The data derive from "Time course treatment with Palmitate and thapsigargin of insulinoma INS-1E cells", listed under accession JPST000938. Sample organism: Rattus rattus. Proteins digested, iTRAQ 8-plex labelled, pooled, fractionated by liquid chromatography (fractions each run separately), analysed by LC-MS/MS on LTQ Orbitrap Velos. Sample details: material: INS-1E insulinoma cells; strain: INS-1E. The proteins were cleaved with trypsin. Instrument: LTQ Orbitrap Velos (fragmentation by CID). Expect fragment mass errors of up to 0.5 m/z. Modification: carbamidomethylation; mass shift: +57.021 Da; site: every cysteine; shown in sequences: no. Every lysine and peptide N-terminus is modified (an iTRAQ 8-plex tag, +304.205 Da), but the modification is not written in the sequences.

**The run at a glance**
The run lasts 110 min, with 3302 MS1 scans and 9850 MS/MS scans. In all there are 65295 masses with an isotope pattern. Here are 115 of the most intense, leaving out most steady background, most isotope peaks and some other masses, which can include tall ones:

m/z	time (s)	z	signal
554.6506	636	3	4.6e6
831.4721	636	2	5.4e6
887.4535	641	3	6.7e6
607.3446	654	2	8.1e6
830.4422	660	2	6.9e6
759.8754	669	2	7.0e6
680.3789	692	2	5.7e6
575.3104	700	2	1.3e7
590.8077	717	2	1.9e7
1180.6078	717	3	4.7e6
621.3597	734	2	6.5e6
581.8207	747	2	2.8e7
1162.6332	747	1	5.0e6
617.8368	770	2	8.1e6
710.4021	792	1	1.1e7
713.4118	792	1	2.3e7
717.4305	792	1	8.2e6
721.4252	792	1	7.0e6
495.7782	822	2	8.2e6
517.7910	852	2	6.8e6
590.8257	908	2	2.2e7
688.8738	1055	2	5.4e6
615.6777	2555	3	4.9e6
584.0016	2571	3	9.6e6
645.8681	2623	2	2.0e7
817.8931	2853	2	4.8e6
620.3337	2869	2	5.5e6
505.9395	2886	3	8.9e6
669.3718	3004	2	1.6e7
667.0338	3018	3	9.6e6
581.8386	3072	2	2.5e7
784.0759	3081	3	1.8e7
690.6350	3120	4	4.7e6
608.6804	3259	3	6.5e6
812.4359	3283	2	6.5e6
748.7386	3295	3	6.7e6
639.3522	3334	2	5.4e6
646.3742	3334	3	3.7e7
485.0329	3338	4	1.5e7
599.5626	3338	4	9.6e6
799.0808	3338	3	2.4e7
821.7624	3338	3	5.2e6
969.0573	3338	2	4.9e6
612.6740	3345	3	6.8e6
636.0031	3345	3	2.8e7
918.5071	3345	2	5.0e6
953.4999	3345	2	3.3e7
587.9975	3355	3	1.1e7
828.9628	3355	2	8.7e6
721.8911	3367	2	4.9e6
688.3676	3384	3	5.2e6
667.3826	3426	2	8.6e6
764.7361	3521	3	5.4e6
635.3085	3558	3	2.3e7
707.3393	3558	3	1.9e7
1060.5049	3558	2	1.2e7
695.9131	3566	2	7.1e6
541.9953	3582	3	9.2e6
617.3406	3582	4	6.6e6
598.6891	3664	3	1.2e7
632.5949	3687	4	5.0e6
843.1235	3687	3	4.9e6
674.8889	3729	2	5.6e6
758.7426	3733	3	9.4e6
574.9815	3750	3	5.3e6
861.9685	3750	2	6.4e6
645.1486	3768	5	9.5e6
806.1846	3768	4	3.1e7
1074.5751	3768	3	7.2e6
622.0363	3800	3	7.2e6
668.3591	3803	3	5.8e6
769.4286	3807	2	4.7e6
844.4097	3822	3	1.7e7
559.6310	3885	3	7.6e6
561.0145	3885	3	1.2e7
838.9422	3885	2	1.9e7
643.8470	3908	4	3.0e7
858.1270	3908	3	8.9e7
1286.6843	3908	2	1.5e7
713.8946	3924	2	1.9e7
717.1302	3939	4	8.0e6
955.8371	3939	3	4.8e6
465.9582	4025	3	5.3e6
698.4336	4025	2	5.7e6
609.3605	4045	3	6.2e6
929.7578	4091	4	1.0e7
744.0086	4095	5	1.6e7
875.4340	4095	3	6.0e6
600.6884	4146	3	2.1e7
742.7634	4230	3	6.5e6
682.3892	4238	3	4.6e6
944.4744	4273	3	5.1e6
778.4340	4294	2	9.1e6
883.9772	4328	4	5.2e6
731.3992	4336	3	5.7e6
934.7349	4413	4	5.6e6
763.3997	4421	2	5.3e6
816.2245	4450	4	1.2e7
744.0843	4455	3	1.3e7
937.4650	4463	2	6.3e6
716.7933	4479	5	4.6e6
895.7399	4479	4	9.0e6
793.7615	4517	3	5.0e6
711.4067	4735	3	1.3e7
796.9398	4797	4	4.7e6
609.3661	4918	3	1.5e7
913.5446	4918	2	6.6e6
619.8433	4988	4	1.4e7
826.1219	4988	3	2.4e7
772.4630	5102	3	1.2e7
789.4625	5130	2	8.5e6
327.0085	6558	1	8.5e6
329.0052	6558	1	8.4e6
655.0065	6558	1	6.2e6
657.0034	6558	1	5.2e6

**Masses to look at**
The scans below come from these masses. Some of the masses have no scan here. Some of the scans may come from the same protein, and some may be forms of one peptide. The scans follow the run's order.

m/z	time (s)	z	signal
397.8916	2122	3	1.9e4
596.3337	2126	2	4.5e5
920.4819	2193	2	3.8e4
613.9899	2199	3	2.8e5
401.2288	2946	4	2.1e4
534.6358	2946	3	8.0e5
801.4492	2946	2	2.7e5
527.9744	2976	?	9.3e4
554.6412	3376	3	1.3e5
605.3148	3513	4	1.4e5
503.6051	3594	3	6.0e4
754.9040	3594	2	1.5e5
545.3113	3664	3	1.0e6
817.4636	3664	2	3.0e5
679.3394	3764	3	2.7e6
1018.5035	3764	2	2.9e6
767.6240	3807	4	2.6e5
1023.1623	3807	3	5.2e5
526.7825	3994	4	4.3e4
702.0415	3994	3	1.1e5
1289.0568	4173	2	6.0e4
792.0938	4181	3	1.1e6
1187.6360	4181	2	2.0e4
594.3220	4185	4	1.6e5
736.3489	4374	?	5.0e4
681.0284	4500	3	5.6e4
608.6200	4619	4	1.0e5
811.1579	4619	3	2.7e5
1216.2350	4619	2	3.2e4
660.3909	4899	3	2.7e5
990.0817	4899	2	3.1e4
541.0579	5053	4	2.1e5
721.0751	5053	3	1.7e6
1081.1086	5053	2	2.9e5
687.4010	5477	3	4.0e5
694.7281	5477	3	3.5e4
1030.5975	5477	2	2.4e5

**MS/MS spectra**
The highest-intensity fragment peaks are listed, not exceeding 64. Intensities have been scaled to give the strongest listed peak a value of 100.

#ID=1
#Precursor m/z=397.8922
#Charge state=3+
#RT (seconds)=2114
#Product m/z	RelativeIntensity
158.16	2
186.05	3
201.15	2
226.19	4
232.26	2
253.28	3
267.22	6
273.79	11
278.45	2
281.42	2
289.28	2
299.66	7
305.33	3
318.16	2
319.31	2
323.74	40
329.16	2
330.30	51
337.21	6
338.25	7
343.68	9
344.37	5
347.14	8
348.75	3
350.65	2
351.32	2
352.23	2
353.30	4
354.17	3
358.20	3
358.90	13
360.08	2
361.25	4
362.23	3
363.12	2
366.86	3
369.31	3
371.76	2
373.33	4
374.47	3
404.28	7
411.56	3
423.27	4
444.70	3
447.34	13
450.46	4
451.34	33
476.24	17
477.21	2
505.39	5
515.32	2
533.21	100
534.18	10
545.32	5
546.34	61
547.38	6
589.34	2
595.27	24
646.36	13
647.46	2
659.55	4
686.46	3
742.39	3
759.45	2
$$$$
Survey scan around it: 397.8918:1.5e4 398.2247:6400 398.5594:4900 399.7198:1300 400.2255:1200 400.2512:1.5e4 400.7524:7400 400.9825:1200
Best match: AAVLGEN[+0.9840]GR (95%)
Peak identities: 267.22: y5(2+); 273.79: b3(2+); 323.74: y6(2+); 329.16: y3-H2O; 330.30: b4(2+); 347.14: y3; 358.90: b5(2+); 447.34: b2; 476.24: y4; 477.21: y4 13C; 533.21: y5; 534.18: y5 13C; 546.34: b3; 547.38: b3 13C; 646.36: y6; 647.46: y6 13C

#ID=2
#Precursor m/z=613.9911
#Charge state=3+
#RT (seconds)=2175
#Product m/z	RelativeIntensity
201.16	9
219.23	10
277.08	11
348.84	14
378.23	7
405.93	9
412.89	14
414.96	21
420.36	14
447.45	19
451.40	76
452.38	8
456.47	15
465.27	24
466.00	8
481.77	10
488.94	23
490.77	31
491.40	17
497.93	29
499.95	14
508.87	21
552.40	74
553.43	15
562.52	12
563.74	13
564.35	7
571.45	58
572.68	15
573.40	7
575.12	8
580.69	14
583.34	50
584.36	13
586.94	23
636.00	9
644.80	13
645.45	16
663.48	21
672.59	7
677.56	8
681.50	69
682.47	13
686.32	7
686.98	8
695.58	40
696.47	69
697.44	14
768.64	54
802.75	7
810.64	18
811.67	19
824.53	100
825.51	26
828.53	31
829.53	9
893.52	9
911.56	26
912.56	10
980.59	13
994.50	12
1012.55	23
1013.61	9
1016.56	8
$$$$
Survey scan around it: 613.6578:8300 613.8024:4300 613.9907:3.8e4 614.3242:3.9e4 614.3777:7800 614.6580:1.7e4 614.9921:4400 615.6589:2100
Best match: DYIQSTM[+15.9949]ETK (99%)
Peak identities: 414.96: y4(2+); 420.36: b1; 447.45: b5-H2O(2+); 451.40: y1; 452.38: y1 13C; 456.47: b5(2+) or y5-H2O(2+); 465.27: y5(2+); 497.93: b6-H2O(2+); 499.95: y6-H2O(2+); 508.87: y6(2+); 552.40: y2; 553.43: y2 13C; 571.45: b7-H2O(2+); 580.69: b7(2+); 583.34: b2; 584.36: b2 13C; 636.00: b8-H2O(2+); 644.80: b8(2+); 663.48: y3-H2O; 681.50: y3; 682.47: y3 13C; 686.32: b9-H2O(2+); 695.58: b9(2+); 696.47: b3; 697.44: b3 13C; 824.53: b4; 825.51: b4 13C; 828.53: y4; 829.53: y4 13C; 893.52: b5-H2O; 911.56: b5; 912.56: b5 13C; 1012.55: b6; 1013.61: b6 13C; 1016.56: y6

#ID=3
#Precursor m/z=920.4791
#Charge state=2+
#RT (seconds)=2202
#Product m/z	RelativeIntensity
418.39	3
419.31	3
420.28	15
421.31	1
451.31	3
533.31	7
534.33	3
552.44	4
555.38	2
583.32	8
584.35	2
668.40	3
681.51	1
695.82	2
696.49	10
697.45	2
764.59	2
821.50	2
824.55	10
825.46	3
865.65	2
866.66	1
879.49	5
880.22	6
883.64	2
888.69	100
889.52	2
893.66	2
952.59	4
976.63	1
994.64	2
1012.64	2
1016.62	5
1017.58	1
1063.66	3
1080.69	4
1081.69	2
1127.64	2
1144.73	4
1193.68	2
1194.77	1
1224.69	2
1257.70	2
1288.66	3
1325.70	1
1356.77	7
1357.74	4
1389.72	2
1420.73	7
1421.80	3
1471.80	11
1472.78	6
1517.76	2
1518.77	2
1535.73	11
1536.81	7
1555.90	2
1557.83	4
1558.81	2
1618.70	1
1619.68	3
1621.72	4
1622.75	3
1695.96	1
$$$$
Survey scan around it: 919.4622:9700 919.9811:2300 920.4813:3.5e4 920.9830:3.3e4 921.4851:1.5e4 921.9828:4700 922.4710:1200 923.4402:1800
Same neutral mass as scan 2, in a different charge state and at about the same time. The peaks in common include that scan's b2, b3, b4, b6, y1, y2, y3 and y6.
Best match: DYIQSTM[+15.9949]ETK (99%)
Peak identities: 420.28: b1; 421.31: b1 13C; 451.31: y1; 552.44: y2; 555.38: a2; 583.32: b2; 584.35: b2 13C; 668.40: a3; 681.51: y3; 696.49: b3; 697.45: b3 13C; 824.55: b4; 825.46: b4 13C; 893.66: b5-H2O; 994.64: b6-H2O; 1012.64: b6; 1016.62: y6; 1017.58: y6 13C; 1127.64: y7-NH3; 1144.73: y7; 1288.66: b8; 1389.72: b9; 1420.73: y9; 1421.80: y9 13C

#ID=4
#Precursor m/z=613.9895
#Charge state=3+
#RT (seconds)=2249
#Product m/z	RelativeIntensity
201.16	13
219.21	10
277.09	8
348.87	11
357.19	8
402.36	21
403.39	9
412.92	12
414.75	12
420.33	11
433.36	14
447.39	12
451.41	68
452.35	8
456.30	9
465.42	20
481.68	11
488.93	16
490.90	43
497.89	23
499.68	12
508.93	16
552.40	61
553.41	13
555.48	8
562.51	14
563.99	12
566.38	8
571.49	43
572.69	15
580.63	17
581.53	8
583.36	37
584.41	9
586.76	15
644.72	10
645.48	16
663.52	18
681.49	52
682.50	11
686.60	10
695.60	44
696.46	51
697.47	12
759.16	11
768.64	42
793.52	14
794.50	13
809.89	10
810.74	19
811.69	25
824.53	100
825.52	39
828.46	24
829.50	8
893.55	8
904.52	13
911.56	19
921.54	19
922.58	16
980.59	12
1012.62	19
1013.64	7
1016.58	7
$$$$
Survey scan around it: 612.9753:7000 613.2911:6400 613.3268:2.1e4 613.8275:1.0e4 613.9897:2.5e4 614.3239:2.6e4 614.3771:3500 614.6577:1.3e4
Same neutral mass as scan 3, in a different charge state. The peaks in common include that scan's b2, b3, b4, b6, y1, y2, y3 and y6.
Best match: DYIQSTM[+15.9949]ETK (99%)
Peak identities: 420.33: b1; 433.36: y1-H2O; 447.39: b5-H2O(2+); 451.41: y1; 452.35: y1 13C; 456.30: b5(2+) or y5-H2O(2+); 465.42: y5(2+); 497.89: b6-H2O(2+); 508.93: y6(2+); 552.40: y2; 553.41: y2 13C; 566.38: b2-NH3; 571.49: b7-H2O(2+); 580.63: b7(2+); 583.36: b2; 584.41: b2 13C; 681.49: y3; 682.50: y3 13C; 695.60: b9(2+); 696.46: b3; 697.47: b3 13C; 824.53: b4; 825.52: b4 13C; 828.46: y4; 829.50: y4 13C; 893.55: b5-H2O; 911.56: b5; 1012.62: b6; 1013.64: b6 13C; 1016.58: y6

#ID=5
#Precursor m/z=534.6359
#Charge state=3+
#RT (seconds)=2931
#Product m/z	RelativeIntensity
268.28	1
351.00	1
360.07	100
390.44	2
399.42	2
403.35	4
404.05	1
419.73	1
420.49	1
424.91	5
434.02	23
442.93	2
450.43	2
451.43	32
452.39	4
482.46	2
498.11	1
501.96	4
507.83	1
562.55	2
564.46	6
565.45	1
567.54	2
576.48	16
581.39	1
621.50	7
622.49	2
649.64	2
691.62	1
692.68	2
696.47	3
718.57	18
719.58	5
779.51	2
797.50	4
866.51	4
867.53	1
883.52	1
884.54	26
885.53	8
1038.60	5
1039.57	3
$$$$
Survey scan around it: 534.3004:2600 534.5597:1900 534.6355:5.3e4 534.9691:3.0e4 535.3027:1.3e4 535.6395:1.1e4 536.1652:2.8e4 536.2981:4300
Best match: EFDTSPGLK (99%)
Peak identities: 360.07: y4(2+); 390.44: b4-H2O(2+); 399.42: b4(2+); 403.35: y5(2+); 434.02: b5-H2O(2+); 442.93: b5(2+); 451.43: y1; 452.39: y1 13C; 564.46: y2; 565.45: y2 13C; 567.54: b8-H2O(2+); 576.48: b8(2+); 621.50: y3; 622.49: y3 13C; 696.47: b3; 718.57: y4; 719.58: y4 13C; 779.51: b4-H2O; 797.50: b4; 866.51: b5-H2O; 867.53: b5-H2O 13C; 884.54: b5; 885.53: b5 13C; 1038.60: b7; 1039.57: b7 13C

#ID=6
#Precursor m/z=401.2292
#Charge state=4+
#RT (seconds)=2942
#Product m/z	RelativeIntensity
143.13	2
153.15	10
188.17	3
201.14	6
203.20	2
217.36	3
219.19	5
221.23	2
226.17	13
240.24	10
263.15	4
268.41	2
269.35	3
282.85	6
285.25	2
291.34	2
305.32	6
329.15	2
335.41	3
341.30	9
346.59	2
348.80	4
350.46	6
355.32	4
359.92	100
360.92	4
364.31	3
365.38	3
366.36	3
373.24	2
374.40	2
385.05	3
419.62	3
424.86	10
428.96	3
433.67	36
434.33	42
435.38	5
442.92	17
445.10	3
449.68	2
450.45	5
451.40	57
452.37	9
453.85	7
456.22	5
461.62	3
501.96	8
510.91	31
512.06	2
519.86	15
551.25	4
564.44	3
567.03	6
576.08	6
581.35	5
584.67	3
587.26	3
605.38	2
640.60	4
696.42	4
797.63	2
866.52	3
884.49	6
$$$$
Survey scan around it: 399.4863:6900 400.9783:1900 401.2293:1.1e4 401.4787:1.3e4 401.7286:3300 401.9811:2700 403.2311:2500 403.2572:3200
Same neutral mass as scan 5, in a different charge state and at about the same time. The peaks in common include scan 5's b3, b5, b5(2+), y1, y2 and y4(2+).
Best match: EFDTSPGLK (99%)
Peak identities: 226.17: y1(2+); 359.92: y4(2+); 433.67: b5-H2O(2+); 434.33: b1; 435.38: b1 13C; 442.92: b5(2+); 451.40: y1; 452.37: y1 13C; 453.85: y6(2+); 510.91: b7-H2O(2+); 519.86: b7(2+); 564.44: y2; 581.35: b2; 696.42: b3; 884.49: b5

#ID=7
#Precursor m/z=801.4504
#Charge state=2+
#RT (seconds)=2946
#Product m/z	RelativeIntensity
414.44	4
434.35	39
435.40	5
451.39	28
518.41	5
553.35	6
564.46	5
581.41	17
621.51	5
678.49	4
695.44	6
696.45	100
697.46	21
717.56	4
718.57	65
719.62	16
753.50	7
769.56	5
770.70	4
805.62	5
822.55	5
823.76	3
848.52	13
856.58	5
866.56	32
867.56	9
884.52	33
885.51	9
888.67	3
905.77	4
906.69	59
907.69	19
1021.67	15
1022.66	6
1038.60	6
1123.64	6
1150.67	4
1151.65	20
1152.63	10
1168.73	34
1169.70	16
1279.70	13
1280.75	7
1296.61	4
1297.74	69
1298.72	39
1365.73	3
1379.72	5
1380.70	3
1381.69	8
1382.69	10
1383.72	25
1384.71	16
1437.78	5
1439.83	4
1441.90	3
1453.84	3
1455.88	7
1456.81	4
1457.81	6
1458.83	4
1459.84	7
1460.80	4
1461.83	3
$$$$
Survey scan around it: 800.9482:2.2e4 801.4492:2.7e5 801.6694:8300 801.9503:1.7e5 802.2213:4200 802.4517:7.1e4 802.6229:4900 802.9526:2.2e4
Same neutral mass as scan 5, in a different charge state and at about the same time. Shared peaks include that scan's b3, b5, b7, y1, y2, y3 and y4.
Best match: EFDTSPGLK (99%)
Peak identities: 434.35: b1; 435.40: b1 13C; 451.39: y1; 553.35: a2; 564.46: y2; 581.41: b2; 621.51: y3; 678.49: b3-H2O; 696.45: b3; 697.46: b3 13C; 718.57: y4; 719.62: y4 13C; 769.56: a4; 805.62: y5; 856.58: a5; 866.56: b5-H2O; 867.56: b5-H2O 13C; 884.52: b5; 885.51: b5 13C; 888.67: y6-H2O; 906.69: y6; 907.69: y6 13C; 1021.67: y7; 1022.66: y7 13C; 1038.60: b7; 1123.64: a8; 1150.67: y8-H2O; 1151.65: b8; 1152.63: b8 13C; 1168.73: y8; 1169.70: y8 13C

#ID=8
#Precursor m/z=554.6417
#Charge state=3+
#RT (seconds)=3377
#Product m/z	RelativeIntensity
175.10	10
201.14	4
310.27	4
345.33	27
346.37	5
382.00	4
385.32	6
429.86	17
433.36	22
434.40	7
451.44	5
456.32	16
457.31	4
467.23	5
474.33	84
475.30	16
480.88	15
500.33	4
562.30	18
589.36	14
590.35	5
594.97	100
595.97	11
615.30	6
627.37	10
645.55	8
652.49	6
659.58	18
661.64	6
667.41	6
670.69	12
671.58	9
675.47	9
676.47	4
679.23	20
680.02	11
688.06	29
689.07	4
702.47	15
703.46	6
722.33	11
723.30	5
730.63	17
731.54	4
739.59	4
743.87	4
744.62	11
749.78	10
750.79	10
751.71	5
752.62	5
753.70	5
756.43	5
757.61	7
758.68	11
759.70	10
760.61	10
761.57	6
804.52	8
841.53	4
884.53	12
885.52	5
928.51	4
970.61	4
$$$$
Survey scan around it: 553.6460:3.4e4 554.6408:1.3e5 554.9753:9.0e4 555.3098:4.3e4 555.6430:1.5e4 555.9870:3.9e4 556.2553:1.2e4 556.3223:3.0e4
Best match: QELERLDEGLR (99%)
Peak identities: 175.10: y1; 345.33: y3; 429.86: y7(2+); 433.36: b1; 434.40: b1 13C; 456.32: y4-H2O; 474.33: y4; 475.30: y4 13C; 480.88: b5(2+); 562.30: b2; 589.36: y5; 590.35: y5 13C; 594.97: b7(2+); 615.30: y10(2+); 659.58: b8(2+); 675.47: b3; 676.47: b3 13C; 688.06: b9(2+); 702.47: y6; 703.46: y6 13C; 744.62: b10(2+); 804.52: b4; 841.53: y7-NH3

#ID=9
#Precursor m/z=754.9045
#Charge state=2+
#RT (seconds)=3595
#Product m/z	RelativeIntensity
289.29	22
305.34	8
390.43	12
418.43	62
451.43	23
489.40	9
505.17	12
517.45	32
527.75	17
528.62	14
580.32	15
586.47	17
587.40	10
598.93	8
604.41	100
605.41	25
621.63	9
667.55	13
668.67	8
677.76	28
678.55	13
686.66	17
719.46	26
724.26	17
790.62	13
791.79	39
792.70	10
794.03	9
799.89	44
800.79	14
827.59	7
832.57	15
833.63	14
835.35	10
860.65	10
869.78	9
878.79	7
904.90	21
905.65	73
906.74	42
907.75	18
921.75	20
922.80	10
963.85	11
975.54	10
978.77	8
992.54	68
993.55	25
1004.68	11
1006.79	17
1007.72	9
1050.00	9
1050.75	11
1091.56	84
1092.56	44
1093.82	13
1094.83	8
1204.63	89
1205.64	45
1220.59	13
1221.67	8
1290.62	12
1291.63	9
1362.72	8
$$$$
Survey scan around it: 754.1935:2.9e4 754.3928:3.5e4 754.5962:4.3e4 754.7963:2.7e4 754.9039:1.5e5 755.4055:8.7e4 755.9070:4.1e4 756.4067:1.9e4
Best match: LVCLDVSENR (99%)
Peak identities: 289.29: y2; 390.43: a1; 418.43: b1; 489.40: a2; 517.45: b2; 604.41: y5; 605.41: y5 13C; 719.46: y6; 790.62: b4; 832.57: y7; 905.65: b5; 906.74: b5 13C; 975.54: y8-NH3; 992.54: y8; 993.55: y8 13C; 1004.68: b6; 1091.56: y9; 1092.56: y9 13C

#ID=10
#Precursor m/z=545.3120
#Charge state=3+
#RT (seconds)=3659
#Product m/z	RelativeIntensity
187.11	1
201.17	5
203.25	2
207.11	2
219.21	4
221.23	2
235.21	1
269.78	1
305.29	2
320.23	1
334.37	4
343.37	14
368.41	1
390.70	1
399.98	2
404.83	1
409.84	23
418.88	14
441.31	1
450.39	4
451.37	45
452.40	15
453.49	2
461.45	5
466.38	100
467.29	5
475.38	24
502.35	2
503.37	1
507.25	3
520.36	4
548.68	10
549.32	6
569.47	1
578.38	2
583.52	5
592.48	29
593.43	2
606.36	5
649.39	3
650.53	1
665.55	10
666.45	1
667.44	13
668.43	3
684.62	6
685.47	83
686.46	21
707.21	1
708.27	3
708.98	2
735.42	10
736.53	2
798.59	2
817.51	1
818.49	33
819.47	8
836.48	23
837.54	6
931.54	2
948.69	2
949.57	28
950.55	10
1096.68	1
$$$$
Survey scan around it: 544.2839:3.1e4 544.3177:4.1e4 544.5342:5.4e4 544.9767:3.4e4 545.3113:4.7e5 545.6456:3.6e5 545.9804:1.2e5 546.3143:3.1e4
Best match: SDVETIFSK (99%)
Peak identities: 343.37: y3(2+); 399.98: y4(2+); 409.84: b5-H2O(2+); 418.88: b5(2+); 450.39: y5(2+); 451.37: y1; 452.40: y1 13C; 466.38: b6-H2O(2+); 475.38: b6(2+); 507.25: b2; 520.36: y2-H2O; 548.68: b7(2+); 578.38: a3; 583.52: b8-H2O(2+); 592.48: b8(2+); 606.36: b3; 667.44: y3-H2O; 685.47: y3; 686.46: y3 13C; 735.42: b4; 736.53: b4 13C; 798.59: y4; 818.49: b5-H2O; 819.47: b5-H2O 13C; 836.48: b5; 837.54: b5 13C; 931.54: b6-H2O; 949.57: b6; 950.55: b6 13C

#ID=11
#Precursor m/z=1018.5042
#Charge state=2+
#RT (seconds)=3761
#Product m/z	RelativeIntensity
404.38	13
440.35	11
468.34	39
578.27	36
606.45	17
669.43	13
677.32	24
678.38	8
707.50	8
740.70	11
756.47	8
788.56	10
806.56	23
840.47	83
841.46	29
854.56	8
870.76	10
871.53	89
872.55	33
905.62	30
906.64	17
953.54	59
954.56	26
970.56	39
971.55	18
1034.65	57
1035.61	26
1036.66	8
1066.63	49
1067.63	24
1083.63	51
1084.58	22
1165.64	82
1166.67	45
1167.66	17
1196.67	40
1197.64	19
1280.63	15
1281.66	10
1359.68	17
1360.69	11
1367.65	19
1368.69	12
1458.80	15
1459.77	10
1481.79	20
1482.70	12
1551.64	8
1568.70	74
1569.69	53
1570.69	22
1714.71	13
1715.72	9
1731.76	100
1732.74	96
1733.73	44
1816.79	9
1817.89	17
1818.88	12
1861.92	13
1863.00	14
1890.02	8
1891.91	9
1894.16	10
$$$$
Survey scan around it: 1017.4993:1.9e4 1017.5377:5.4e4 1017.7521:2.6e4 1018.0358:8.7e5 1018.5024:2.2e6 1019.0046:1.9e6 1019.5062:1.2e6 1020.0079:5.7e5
Best match: YSNSDVIIYVGCGER (99%)
Peak identities: 440.35: a1; 468.34: b1; 578.27: y5; 669.43: b3; 677.32: y6; 678.38: y6 13C; 756.47: b4; 840.47: y7; 841.46: y7 13C; 854.56: b5-NH3; 871.53: b5; 872.55: b5 13C; 953.54: y8; 954.56: y8 13C; 970.56: b6; 971.55: b6 13C; 1066.63: y9; 1067.63: y9 13C; 1083.63: b7; 1084.58: b7 13C; 1165.64: y10; 1166.67: y10 13C; 1196.67: b8; 1197.64: b8 13C; 1280.63: y11; 1281.66: y11 13C; 1359.68: b9; 1360.69: b9 13C; 1367.65: y12; 1368.69: y12 13C; 1458.80: b10; 1459.77: b10 13C; 1481.79: y13; 1482.70: y13 13C; 1551.64: y14-NH3; 1568.70: y14; 1569.69: y14 13C; 1861.92: b14; 1863.00: b14 13C

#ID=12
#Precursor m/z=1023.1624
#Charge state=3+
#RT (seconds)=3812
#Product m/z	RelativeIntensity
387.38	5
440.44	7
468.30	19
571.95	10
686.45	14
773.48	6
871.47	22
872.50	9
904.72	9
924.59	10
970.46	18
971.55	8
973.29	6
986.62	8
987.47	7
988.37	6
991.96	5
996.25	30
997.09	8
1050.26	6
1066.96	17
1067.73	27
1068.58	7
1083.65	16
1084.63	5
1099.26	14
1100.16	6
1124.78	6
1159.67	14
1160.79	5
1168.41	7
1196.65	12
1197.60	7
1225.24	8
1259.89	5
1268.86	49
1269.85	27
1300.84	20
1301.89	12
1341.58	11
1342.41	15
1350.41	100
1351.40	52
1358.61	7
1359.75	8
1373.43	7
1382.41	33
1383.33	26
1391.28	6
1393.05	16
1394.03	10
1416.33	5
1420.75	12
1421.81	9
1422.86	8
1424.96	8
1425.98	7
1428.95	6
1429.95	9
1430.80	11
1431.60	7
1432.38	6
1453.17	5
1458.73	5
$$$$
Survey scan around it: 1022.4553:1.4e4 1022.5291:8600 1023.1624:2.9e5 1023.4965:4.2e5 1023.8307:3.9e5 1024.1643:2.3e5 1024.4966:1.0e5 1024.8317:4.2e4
Against scan 11, the neutral mass is about 1031.47 Da heavier. Recurring here: scan 11's b1, b5, b6, b7, b8, b9 and b10.
Best match: YSNSDVIIYVGCGERGNEM[+15.9949]SEVLR (99%)
Peak identities: 387.38: y3; 468.30: b1; 871.47: b5; 872.50: b5 13C; 970.46: b6; 971.55: b6 13C; 1083.65: b7; 1084.63: b7 13C; 1099.26: y19(2+); 1159.67: b18(2+); 1196.65: b8; 1197.60: b8 13C; 1300.84: y23(2+); 1341.58: b21(2+); 1359.75: b9; 1430.80: a10; 1458.73: b10

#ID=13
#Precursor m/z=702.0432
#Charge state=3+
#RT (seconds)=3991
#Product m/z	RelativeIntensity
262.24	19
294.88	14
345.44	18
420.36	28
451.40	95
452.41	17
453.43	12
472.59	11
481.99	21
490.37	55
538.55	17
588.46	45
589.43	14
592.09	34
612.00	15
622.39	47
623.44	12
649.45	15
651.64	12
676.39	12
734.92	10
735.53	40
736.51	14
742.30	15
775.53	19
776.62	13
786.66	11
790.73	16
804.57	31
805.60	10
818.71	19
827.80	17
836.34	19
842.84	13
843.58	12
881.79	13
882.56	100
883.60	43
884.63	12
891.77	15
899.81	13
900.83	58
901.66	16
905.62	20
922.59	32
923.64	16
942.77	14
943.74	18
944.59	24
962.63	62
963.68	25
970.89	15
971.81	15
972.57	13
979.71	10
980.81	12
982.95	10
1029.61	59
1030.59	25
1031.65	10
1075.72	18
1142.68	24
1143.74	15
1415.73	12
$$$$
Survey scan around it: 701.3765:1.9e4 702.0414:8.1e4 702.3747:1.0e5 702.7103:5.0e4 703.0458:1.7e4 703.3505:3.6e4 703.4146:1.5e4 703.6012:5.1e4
Best match: DSDLFFLGTDTHK (99%)
Peak identities: 294.88: y2(2+); 345.44: y3(2+); 420.36: b1; 451.40: y1; 452.41: y1 13C; 481.99: y6(2+); 538.55: y7(2+); 588.46: y2; 589.43: y2 13C; 612.00: y8(2+); 622.39: b3; 623.44: b3 13C; 735.53: b4; 736.51: b4 13C; 742.30: y10(2+); 804.57: y4; 805.60: y4 13C; 818.71: b12-H2O(2+); 827.80: b12(2+); 882.56: b5; 883.60: b5 13C; 905.62: y5; 944.59: y6-H2O; 962.63: y6; 963.68: y6 13C; 1029.61: b6; 1030.59: b6 13C; 1075.72: y7; 1142.68: b7; 1143.74: b7 13C; 1415.73: b10

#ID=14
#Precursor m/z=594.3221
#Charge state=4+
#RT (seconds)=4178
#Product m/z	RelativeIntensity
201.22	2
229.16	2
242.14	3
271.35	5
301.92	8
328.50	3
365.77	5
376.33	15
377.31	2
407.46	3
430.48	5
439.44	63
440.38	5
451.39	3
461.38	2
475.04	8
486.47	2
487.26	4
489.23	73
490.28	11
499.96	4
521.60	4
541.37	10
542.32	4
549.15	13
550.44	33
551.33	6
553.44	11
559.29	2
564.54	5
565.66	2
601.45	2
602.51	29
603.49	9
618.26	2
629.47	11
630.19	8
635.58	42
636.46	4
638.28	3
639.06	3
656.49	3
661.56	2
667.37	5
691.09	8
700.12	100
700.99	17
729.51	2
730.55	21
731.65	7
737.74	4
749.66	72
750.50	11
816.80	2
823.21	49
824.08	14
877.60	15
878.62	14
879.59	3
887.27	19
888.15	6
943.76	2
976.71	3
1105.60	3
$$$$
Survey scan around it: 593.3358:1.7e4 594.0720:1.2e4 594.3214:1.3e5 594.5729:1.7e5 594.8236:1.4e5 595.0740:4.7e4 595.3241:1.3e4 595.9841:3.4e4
Best match: ALLQM[+15.9949]VEVAGAAEDDPLRR (99%)
Peak identities: 271.35: y4(2+); 301.92: b3(2+); 376.33: b1; 377.31: b1 13C; 439.44: b5(2+); 461.38: a2; 489.23: b2 or b6(2+); 541.37: y4; 542.32: y4 13C; 549.15: y15(3+); 550.44: y10(2+); 553.44: b7(2+); 602.51: b3; 603.49: b3 13C; 629.47: b9-H2O(2+) or y17(3+); 635.58: y12(2+); 656.49: y5; 700.12: y13(2+); 730.55: b4; 731.65: b4 13C; 749.66: y14(2+); 823.21: y15(2+); 877.60: b5; 887.27: y16(2+); 943.76: y17(2+); 976.71: b6; 1105.60: b7

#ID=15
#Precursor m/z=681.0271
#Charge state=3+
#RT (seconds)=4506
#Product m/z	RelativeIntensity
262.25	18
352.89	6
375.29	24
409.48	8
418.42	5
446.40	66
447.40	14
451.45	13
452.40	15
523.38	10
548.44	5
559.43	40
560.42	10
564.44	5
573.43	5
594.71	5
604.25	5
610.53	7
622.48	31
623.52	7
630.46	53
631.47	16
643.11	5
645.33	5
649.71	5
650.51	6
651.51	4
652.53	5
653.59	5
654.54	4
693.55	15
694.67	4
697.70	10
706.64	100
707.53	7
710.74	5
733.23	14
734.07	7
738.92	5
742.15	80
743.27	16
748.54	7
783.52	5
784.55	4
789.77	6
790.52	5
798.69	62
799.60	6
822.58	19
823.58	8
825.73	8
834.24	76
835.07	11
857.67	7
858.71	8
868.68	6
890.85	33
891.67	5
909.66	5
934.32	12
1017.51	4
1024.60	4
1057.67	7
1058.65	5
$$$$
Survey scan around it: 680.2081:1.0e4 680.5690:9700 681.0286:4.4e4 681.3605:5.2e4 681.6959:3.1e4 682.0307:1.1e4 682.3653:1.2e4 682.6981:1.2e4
Best match: FAVAESDCNLAIALSR (99%)
Peak identities: 262.25: y2; 375.29: y3; 446.40: y4; 447.40: y4 13C; 452.40: b1; 523.38: b2; 559.43: y5; 560.42: y5 13C; 610.53: y11(2+); 622.48: b3; 623.52: b3 13C; 630.46: y6; 631.47: y6 13C; 693.55: b4; 694.67: b4 13C; 697.70: b10-H2O(2+); 706.64: b10(2+); 733.23: b11-H2O(2+); 742.15: b11(2+); 798.69: b12(2+); 822.58: b5; 823.58: b5 13C; 834.24: b13(2+); 857.67: y8; 890.85: b14(2+); 909.66: b6; 934.32: b15(2+); 1024.60: b7

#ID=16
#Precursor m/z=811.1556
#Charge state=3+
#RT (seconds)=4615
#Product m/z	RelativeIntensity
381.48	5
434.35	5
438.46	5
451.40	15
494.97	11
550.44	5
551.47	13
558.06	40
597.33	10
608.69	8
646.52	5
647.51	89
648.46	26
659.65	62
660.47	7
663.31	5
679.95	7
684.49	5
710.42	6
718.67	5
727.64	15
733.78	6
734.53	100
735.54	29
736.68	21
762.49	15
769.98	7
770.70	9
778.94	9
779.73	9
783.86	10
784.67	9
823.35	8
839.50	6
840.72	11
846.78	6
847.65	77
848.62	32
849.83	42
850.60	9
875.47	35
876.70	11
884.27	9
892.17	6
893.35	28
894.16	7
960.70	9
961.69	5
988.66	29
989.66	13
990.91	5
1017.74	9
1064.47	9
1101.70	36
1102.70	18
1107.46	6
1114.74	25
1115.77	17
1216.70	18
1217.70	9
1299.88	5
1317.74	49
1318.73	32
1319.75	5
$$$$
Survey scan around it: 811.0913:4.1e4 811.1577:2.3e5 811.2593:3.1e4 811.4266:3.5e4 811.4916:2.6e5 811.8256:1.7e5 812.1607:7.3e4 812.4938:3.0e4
Best match: ETQVILLDTPGIISPVK (99%)
Peak identities: 451.40: y1; 494.97: b6(2+); 550.44: y2; 551.47: b7(2+); 558.06: y8(2+); 608.69: y9(2+); 647.51: y3; 648.46: y3 13C; 659.65: b9(2+); 663.31: b3; 727.64: b11-H2O(2+); 734.53: y4; 735.54: y4 13C; 762.49: b4; 778.94: y12(2+); 840.72: b13-H2O(2+); 847.65: y5; 848.62: y5 13C; 849.83: b13(2+); 875.47: b5; 884.27: b14-H2O(2+); 893.35: b14(2+); 960.70: y6; 961.69: y6 13C; 988.66: b6; 989.66: b6 13C; 1017.74: y7; 1101.70: b7; 1102.70: b7 13C; 1114.74: y8; 1115.77: y8 13C; 1216.70: b8; 1217.70: b8 13C; 1299.88: b9-H2O; 1317.74: b9; 1318.73: b9 13C

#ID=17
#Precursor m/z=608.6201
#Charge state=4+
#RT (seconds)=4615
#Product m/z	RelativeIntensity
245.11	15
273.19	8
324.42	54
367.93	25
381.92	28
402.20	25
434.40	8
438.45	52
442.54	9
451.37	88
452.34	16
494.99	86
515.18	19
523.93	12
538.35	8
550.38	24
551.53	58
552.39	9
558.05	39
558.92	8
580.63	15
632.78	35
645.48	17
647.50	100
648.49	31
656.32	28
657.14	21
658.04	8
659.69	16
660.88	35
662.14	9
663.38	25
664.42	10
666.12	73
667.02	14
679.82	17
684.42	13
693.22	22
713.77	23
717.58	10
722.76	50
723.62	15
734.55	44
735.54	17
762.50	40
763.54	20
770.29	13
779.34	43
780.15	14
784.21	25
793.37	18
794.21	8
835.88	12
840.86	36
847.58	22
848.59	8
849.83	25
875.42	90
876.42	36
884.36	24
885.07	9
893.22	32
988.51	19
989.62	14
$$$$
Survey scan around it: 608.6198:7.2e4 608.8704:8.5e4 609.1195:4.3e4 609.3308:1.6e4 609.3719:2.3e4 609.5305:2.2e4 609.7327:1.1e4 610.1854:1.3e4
Same neutral mass as scan 16, in a different charge state and at about the same time. Recurring here: that scan's b14(2+), y1, y2, y3, y4, y5, y8(2+) and y12(2+).
Best match: ETQVILLDTPGIISPVK (99%)
Peak identities: 324.42: y3(2+); 367.93: y4(2+); 434.40: b1; 451.37: y1; 452.34: y1 13C; 550.38: y2; 558.05: y8(2+); 647.50: y3; 648.49: y3 13C; 659.69: b9(2+); 663.38: b3; 664.42: b3 13C; 666.12: y10(2+); 722.76: y11(2+); 734.55: y4; 735.54: y4 13C; 762.50: b4; 763.54: b4 13C; 779.34: y12(2+); 835.88: y13(2+); 847.58: y5; 848.59: y5 13C; 849.83: b13(2+); 875.42: b5; 876.42: b5 13C; 885.07: y14(2+); 893.22: b14(2+)

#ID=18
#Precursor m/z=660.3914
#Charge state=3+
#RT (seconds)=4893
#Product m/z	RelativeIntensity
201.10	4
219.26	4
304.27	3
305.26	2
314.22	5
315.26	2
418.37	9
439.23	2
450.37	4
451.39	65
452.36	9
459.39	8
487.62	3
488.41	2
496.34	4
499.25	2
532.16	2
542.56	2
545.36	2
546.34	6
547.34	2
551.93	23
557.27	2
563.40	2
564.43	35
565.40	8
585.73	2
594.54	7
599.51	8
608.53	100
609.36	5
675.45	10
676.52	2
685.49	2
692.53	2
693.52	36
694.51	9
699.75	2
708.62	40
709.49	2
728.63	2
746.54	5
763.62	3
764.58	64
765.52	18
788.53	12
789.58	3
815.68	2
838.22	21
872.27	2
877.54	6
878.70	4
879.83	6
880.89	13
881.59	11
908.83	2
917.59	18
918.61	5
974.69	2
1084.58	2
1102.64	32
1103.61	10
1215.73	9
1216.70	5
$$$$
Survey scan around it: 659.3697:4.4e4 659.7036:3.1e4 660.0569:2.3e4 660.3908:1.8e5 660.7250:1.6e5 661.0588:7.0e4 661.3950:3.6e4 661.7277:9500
Best match: LQELEGQIAELK (99%)
Peak identities: 418.37: b1; 451.39: y1; 452.36: y1 13C; 546.34: b2; 547.34: b2 13C; 551.93: b7(2+); 564.43: y2; 565.40: y2 13C; 599.51: b8-H2O(2+); 608.53: b8(2+); 675.45: b3; 693.52: y3; 694.51: y3 13C; 708.62: b10(2+); 746.54: y4-H2O; 764.58: y4; 765.52: y4 13C; 788.53: b4; 789.58: b4 13C; 877.54: y5; 878.70: y5 13C; 917.59: b5; 918.61: b5 13C; 974.69: b6; 1102.64: b7; 1103.61: b7 13C; 1215.73: b8; 1216.70: b8 13C

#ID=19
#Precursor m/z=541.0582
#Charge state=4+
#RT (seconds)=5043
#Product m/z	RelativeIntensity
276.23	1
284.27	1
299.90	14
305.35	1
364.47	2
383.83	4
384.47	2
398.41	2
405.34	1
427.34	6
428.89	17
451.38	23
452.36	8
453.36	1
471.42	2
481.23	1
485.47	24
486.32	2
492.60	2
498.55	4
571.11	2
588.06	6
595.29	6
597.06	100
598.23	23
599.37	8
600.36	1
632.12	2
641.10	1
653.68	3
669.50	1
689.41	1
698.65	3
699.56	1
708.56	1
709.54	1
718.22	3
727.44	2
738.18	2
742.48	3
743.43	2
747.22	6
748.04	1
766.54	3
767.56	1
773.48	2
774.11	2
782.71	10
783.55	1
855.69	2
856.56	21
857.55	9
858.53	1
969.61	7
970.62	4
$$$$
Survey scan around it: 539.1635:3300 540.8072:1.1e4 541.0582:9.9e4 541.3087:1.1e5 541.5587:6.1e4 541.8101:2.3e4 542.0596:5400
Best match: FFQELPTLDPAFK (99%)
Peak identities: 299.90: y2(2+); 383.83: y4(2+); 428.89: b4(2+); 451.38: y1; 485.47: b5(2+); 588.06: y8-H2O(2+); 597.06: y8(2+); 653.68: y9(2+); 698.65: b9(2+); 718.22: y10(2+); 727.44: b3; 766.54: y4; 767.56: y4 13C; 782.71: b11(2+); 856.56: b4; 857.55: b4 13C; 969.61: b5; 970.62: b5 13C

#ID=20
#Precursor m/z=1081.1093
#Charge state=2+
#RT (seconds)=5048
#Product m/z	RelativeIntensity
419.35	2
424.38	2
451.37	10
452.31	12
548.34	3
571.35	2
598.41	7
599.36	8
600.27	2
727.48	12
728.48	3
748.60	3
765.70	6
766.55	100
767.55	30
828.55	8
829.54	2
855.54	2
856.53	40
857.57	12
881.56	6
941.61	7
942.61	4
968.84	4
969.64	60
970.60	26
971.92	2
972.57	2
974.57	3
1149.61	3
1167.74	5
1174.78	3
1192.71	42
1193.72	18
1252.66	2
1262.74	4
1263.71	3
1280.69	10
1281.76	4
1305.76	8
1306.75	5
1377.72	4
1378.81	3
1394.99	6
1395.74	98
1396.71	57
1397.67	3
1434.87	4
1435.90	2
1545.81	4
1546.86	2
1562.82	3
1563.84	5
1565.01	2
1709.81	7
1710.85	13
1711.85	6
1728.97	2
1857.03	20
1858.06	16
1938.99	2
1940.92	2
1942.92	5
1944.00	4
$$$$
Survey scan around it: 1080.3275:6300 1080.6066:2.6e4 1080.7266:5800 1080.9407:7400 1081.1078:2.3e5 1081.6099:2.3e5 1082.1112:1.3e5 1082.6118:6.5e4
Same neutral mass as scan 19, in a different charge state and at about the same time. Shared peaks include scan 19's b3, b4, b5, y1 and y4.
Best match: FFQELPTLDPAFK (99%)
Peak identities: 424.38: a1; 451.37: y1; 452.31: b1; 548.34: y7(2+); 571.35: a2; 598.41: y2; 599.36: b2; 600.27: b2 13C; 727.48: b3; 728.48: b3 13C; 748.60: y4-H2O; 766.55: y4; 767.55: y4 13C; 828.55: a4; 856.53: b4; 857.57: b4 13C; 881.56: y5; 941.61: a5; 969.64: b5; 970.60: b5 13C; 1149.61: b7-H2O; 1167.74: b7; 1174.78: y8-H2O; 1192.71: y8; 1193.72: y8 13C; 1262.74: b8-H2O; 1280.69: b8; 1281.76: b8 13C; 1305.76: y9; 1306.75: y9 13C; 1377.72: b9-H2O; 1395.74: b9; 1396.71: b9 13C; 1434.87: y10; 1435.90: y10 13C; 1562.82: y11; 1563.84: b11; 1565.01: b11 13C; 1710.85: b12; 1711.85: b12 13C

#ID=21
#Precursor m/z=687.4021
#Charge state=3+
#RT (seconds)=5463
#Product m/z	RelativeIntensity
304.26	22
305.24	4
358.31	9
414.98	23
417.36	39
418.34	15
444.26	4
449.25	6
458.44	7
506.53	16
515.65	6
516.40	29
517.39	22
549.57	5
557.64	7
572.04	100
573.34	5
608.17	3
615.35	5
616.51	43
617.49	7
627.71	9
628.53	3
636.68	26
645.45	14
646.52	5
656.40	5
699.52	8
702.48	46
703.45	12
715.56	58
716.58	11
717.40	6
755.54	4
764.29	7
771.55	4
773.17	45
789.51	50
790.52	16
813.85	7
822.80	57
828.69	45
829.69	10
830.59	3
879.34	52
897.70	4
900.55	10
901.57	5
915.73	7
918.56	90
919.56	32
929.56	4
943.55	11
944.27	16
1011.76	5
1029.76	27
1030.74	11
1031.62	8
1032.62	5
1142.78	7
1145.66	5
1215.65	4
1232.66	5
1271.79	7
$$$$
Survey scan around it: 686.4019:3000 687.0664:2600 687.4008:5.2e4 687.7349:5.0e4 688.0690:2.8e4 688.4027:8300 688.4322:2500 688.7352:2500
Best match: LVVVISNIESGEVLER (99%)
Peak identities: 304.26: y2; 358.31: b4(2+); 414.98: b5(2+); 417.36: y3; 516.40: y4; 572.04: b8(2+); 573.34: y10(2+); 616.51: b3; 617.49: b3 13C; 627.71: b9-H2O(2+); 636.68: b9(2+); 645.45: y5; 646.52: y5 13C; 699.52: b11-H2O(2+); 702.48: y6; 703.45: y6 13C; 715.56: b4; 716.58: b4 13C; 771.55: y7-H2O; 773.17: b12(2+); 789.51: y7; 790.52: y7 13C; 822.80: b13(2+); 828.69: b5; 829.69: b5 13C; 879.34: b14(2+); 897.70: b6-H2O; 900.55: y8-H2O; 901.57: y8-H2O 13C; 915.73: b6; 918.56: y8; 919.56: y8 13C; 943.55: b15(2+); 1011.76: b7-H2O; 1029.76: b7; 1030.74: b7 13C; 1142.78: b8; 1145.66: y10; 1215.65: y11-NH3; 1232.66: y11; 1271.79: b9

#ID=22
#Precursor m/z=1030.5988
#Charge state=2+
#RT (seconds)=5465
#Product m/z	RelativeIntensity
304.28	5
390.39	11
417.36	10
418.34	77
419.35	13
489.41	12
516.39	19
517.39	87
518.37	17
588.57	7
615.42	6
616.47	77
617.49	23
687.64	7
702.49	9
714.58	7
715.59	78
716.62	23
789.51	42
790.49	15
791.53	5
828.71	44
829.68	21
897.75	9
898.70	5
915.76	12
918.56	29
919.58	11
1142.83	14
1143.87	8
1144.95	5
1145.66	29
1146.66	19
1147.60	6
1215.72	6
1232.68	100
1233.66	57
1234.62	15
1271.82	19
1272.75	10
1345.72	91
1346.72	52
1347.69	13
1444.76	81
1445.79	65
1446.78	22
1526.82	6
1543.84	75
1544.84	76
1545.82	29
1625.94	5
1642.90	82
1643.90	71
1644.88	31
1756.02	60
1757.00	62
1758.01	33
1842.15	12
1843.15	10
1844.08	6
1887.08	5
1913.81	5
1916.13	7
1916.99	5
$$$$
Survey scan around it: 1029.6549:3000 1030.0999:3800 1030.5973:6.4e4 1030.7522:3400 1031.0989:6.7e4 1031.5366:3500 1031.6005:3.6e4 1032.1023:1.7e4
The same neutral mass as scan 21, at another charge and at about the same time. Recurring here: scan 21's y2, y3, y4, y6, y7, y8, y10 and y11.
Best match: LVVVISNIESGEVLER (99%)
Peak identities: 304.28: y2; 390.39: a1; 417.36: y3; 418.34: b1; 419.35: b1 13C; 489.41: a2; 516.39: y4; 517.39: b2; 518.37: b2 13C; 588.57: a3; 616.47: b3; 617.49: b3 13C; 687.64: a4; 702.49: y6; 715.59: b4; 716.62: b4 13C; 789.51: y7; 790.49: y7 13C; 828.71: b5; 829.68: b5 13C; 897.75: b6-H2O; 898.70: b6-H2O 13C; 915.76: b6; 918.56: y8; 919.58: y8 13C; 1142.83: b8; 1143.87: b8 13C; 1145.66: y10; 1146.66: y10 13C; 1215.72: y11-NH3; 1232.68: y11; 1233.66: y11 13C; 1271.82: b9; 1272.75: b9 13C; 1345.72: y12; 1346.72: y12 13C; 1444.76: y13; 1445.79: y13 13C; 1543.84: y14; 1642.90: y15

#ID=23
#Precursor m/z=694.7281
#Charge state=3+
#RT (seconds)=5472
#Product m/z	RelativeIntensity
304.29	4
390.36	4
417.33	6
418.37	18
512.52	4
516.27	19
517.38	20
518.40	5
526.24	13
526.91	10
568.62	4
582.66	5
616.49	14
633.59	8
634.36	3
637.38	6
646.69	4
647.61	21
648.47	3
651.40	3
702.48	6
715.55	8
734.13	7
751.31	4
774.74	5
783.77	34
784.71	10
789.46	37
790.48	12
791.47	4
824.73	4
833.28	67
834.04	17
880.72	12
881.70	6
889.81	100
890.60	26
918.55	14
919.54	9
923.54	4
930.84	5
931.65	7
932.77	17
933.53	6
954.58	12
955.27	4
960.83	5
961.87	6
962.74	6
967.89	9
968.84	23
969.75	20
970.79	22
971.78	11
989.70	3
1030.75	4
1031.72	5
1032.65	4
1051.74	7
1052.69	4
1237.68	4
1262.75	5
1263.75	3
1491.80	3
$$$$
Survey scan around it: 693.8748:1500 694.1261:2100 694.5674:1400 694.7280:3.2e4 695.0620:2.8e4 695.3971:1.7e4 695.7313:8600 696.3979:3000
Best match: none found

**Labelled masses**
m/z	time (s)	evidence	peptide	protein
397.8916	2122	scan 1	AAVLGEN[+0.9840]GR	Raly
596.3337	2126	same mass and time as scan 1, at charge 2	AAVLGEN[+0.9840]GR	Raly
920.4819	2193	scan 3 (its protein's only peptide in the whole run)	DYIQSTM[+15.9949]ETK	Tp53rkb (rests on one peptide)
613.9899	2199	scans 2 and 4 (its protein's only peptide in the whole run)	DYIQSTM[+15.9949]ETK	Tp53rkb (rests on one peptide)
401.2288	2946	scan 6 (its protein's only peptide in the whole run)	EFDTSPGLK	Arfgef3 (rests on one peptide)
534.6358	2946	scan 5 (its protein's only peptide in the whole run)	EFDTSPGLK	Arfgef3 (rests on one peptide)
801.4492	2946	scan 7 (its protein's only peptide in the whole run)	EFDTSPGLK	Arfgef3 (rests on one peptide)
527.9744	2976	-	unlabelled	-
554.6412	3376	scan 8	QELERLDEGLR	Huwe1
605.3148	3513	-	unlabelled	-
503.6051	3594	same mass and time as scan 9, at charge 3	LVCLDVSENR	Scrib
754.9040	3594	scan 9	LVCLDVSENR	Scrib
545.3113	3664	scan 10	SDVETIFSK	Raly
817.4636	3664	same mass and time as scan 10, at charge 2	SDVETIFSK	Raly
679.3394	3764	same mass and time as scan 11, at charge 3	YSNSDVIIYVGCGER	Atp6v1a
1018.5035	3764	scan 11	YSNSDVIIYVGCGER	Atp6v1a
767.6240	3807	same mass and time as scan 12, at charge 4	YSNSDVIIYVGCGERGNEM[+15.9949]SEVLR	Atp6v1a
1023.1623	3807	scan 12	YSNSDVIIYVGCGERGNEM[+15.9949]SEVLR	Atp6v1a
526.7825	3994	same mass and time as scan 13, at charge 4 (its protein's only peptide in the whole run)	DSDLFFLGTDTHK	Hmgxb4 (rests on one peptide)
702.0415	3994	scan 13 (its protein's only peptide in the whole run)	DSDLFFLGTDTHK	Hmgxb4 (rests on one peptide)
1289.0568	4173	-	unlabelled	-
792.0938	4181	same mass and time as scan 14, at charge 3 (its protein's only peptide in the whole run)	ALLQM[+15.9949]VEVAGAAEDDPLRR	Slc4a2 (rests on one peptide)
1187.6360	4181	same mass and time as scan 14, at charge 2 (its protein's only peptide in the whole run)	ALLQM[+15.9949]VEVAGAAEDDPLRR	Slc4a2 (rests on one peptide)
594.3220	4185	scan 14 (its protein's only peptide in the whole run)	ALLQM[+15.9949]VEVAGAAEDDPLRR	Slc4a2 (rests on one peptide)
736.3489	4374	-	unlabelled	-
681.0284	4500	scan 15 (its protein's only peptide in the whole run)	FAVAESDCNLAIALSR	Rpap3 (rests on one peptide)
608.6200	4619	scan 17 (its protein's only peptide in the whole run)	ETQVILLDTPGIISPVK	Eral1 (rests on one peptide)
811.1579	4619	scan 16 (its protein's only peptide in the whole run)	ETQVILLDTPGIISPVK	Eral1 (rests on one peptide)
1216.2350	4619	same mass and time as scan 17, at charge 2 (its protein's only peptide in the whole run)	ETQVILLDTPGIISPVK	Eral1 (rests on one peptide)
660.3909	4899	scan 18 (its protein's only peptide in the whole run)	LQELEGQIAELK	Kif4a (rests on one peptide)
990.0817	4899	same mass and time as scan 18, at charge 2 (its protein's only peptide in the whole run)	LQELEGQIAELK	Kif4a (rests on one peptide)
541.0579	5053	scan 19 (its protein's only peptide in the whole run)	FFQELPTLDPAFK	Pdxdc1 (rests on one peptide)
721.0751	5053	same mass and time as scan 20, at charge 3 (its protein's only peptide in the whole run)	FFQELPTLDPAFK	Pdxdc1 (rests on one peptide)
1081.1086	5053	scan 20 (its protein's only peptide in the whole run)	FFQELPTLDPAFK	Pdxdc1 (rests on one peptide)
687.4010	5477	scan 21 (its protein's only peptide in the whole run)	LVVVISNIESGEVLER	Mad2l1 (rests on one peptide)
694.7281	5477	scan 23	unlabelled	-
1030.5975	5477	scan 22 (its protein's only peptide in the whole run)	LVVVISNIESGEVLER	Mad2l1 (rests on one peptide)

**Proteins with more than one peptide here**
- Scans 1 and 10: 2 peptides of RALY heterogeneous nuclear ribonucleoprotein (Raly, E9PTI6, Rattus norvegicus). These scans cover residues 36-44 and 70-78 of its 381 residues.
- Scans 11 and 12: 2 peptides of V-type proton ATPase catalytic subunit A (Atp6v1a, A0A1W2Q641, Rattus norvegicus). These scans cover residues 312-335 of its 663 residues.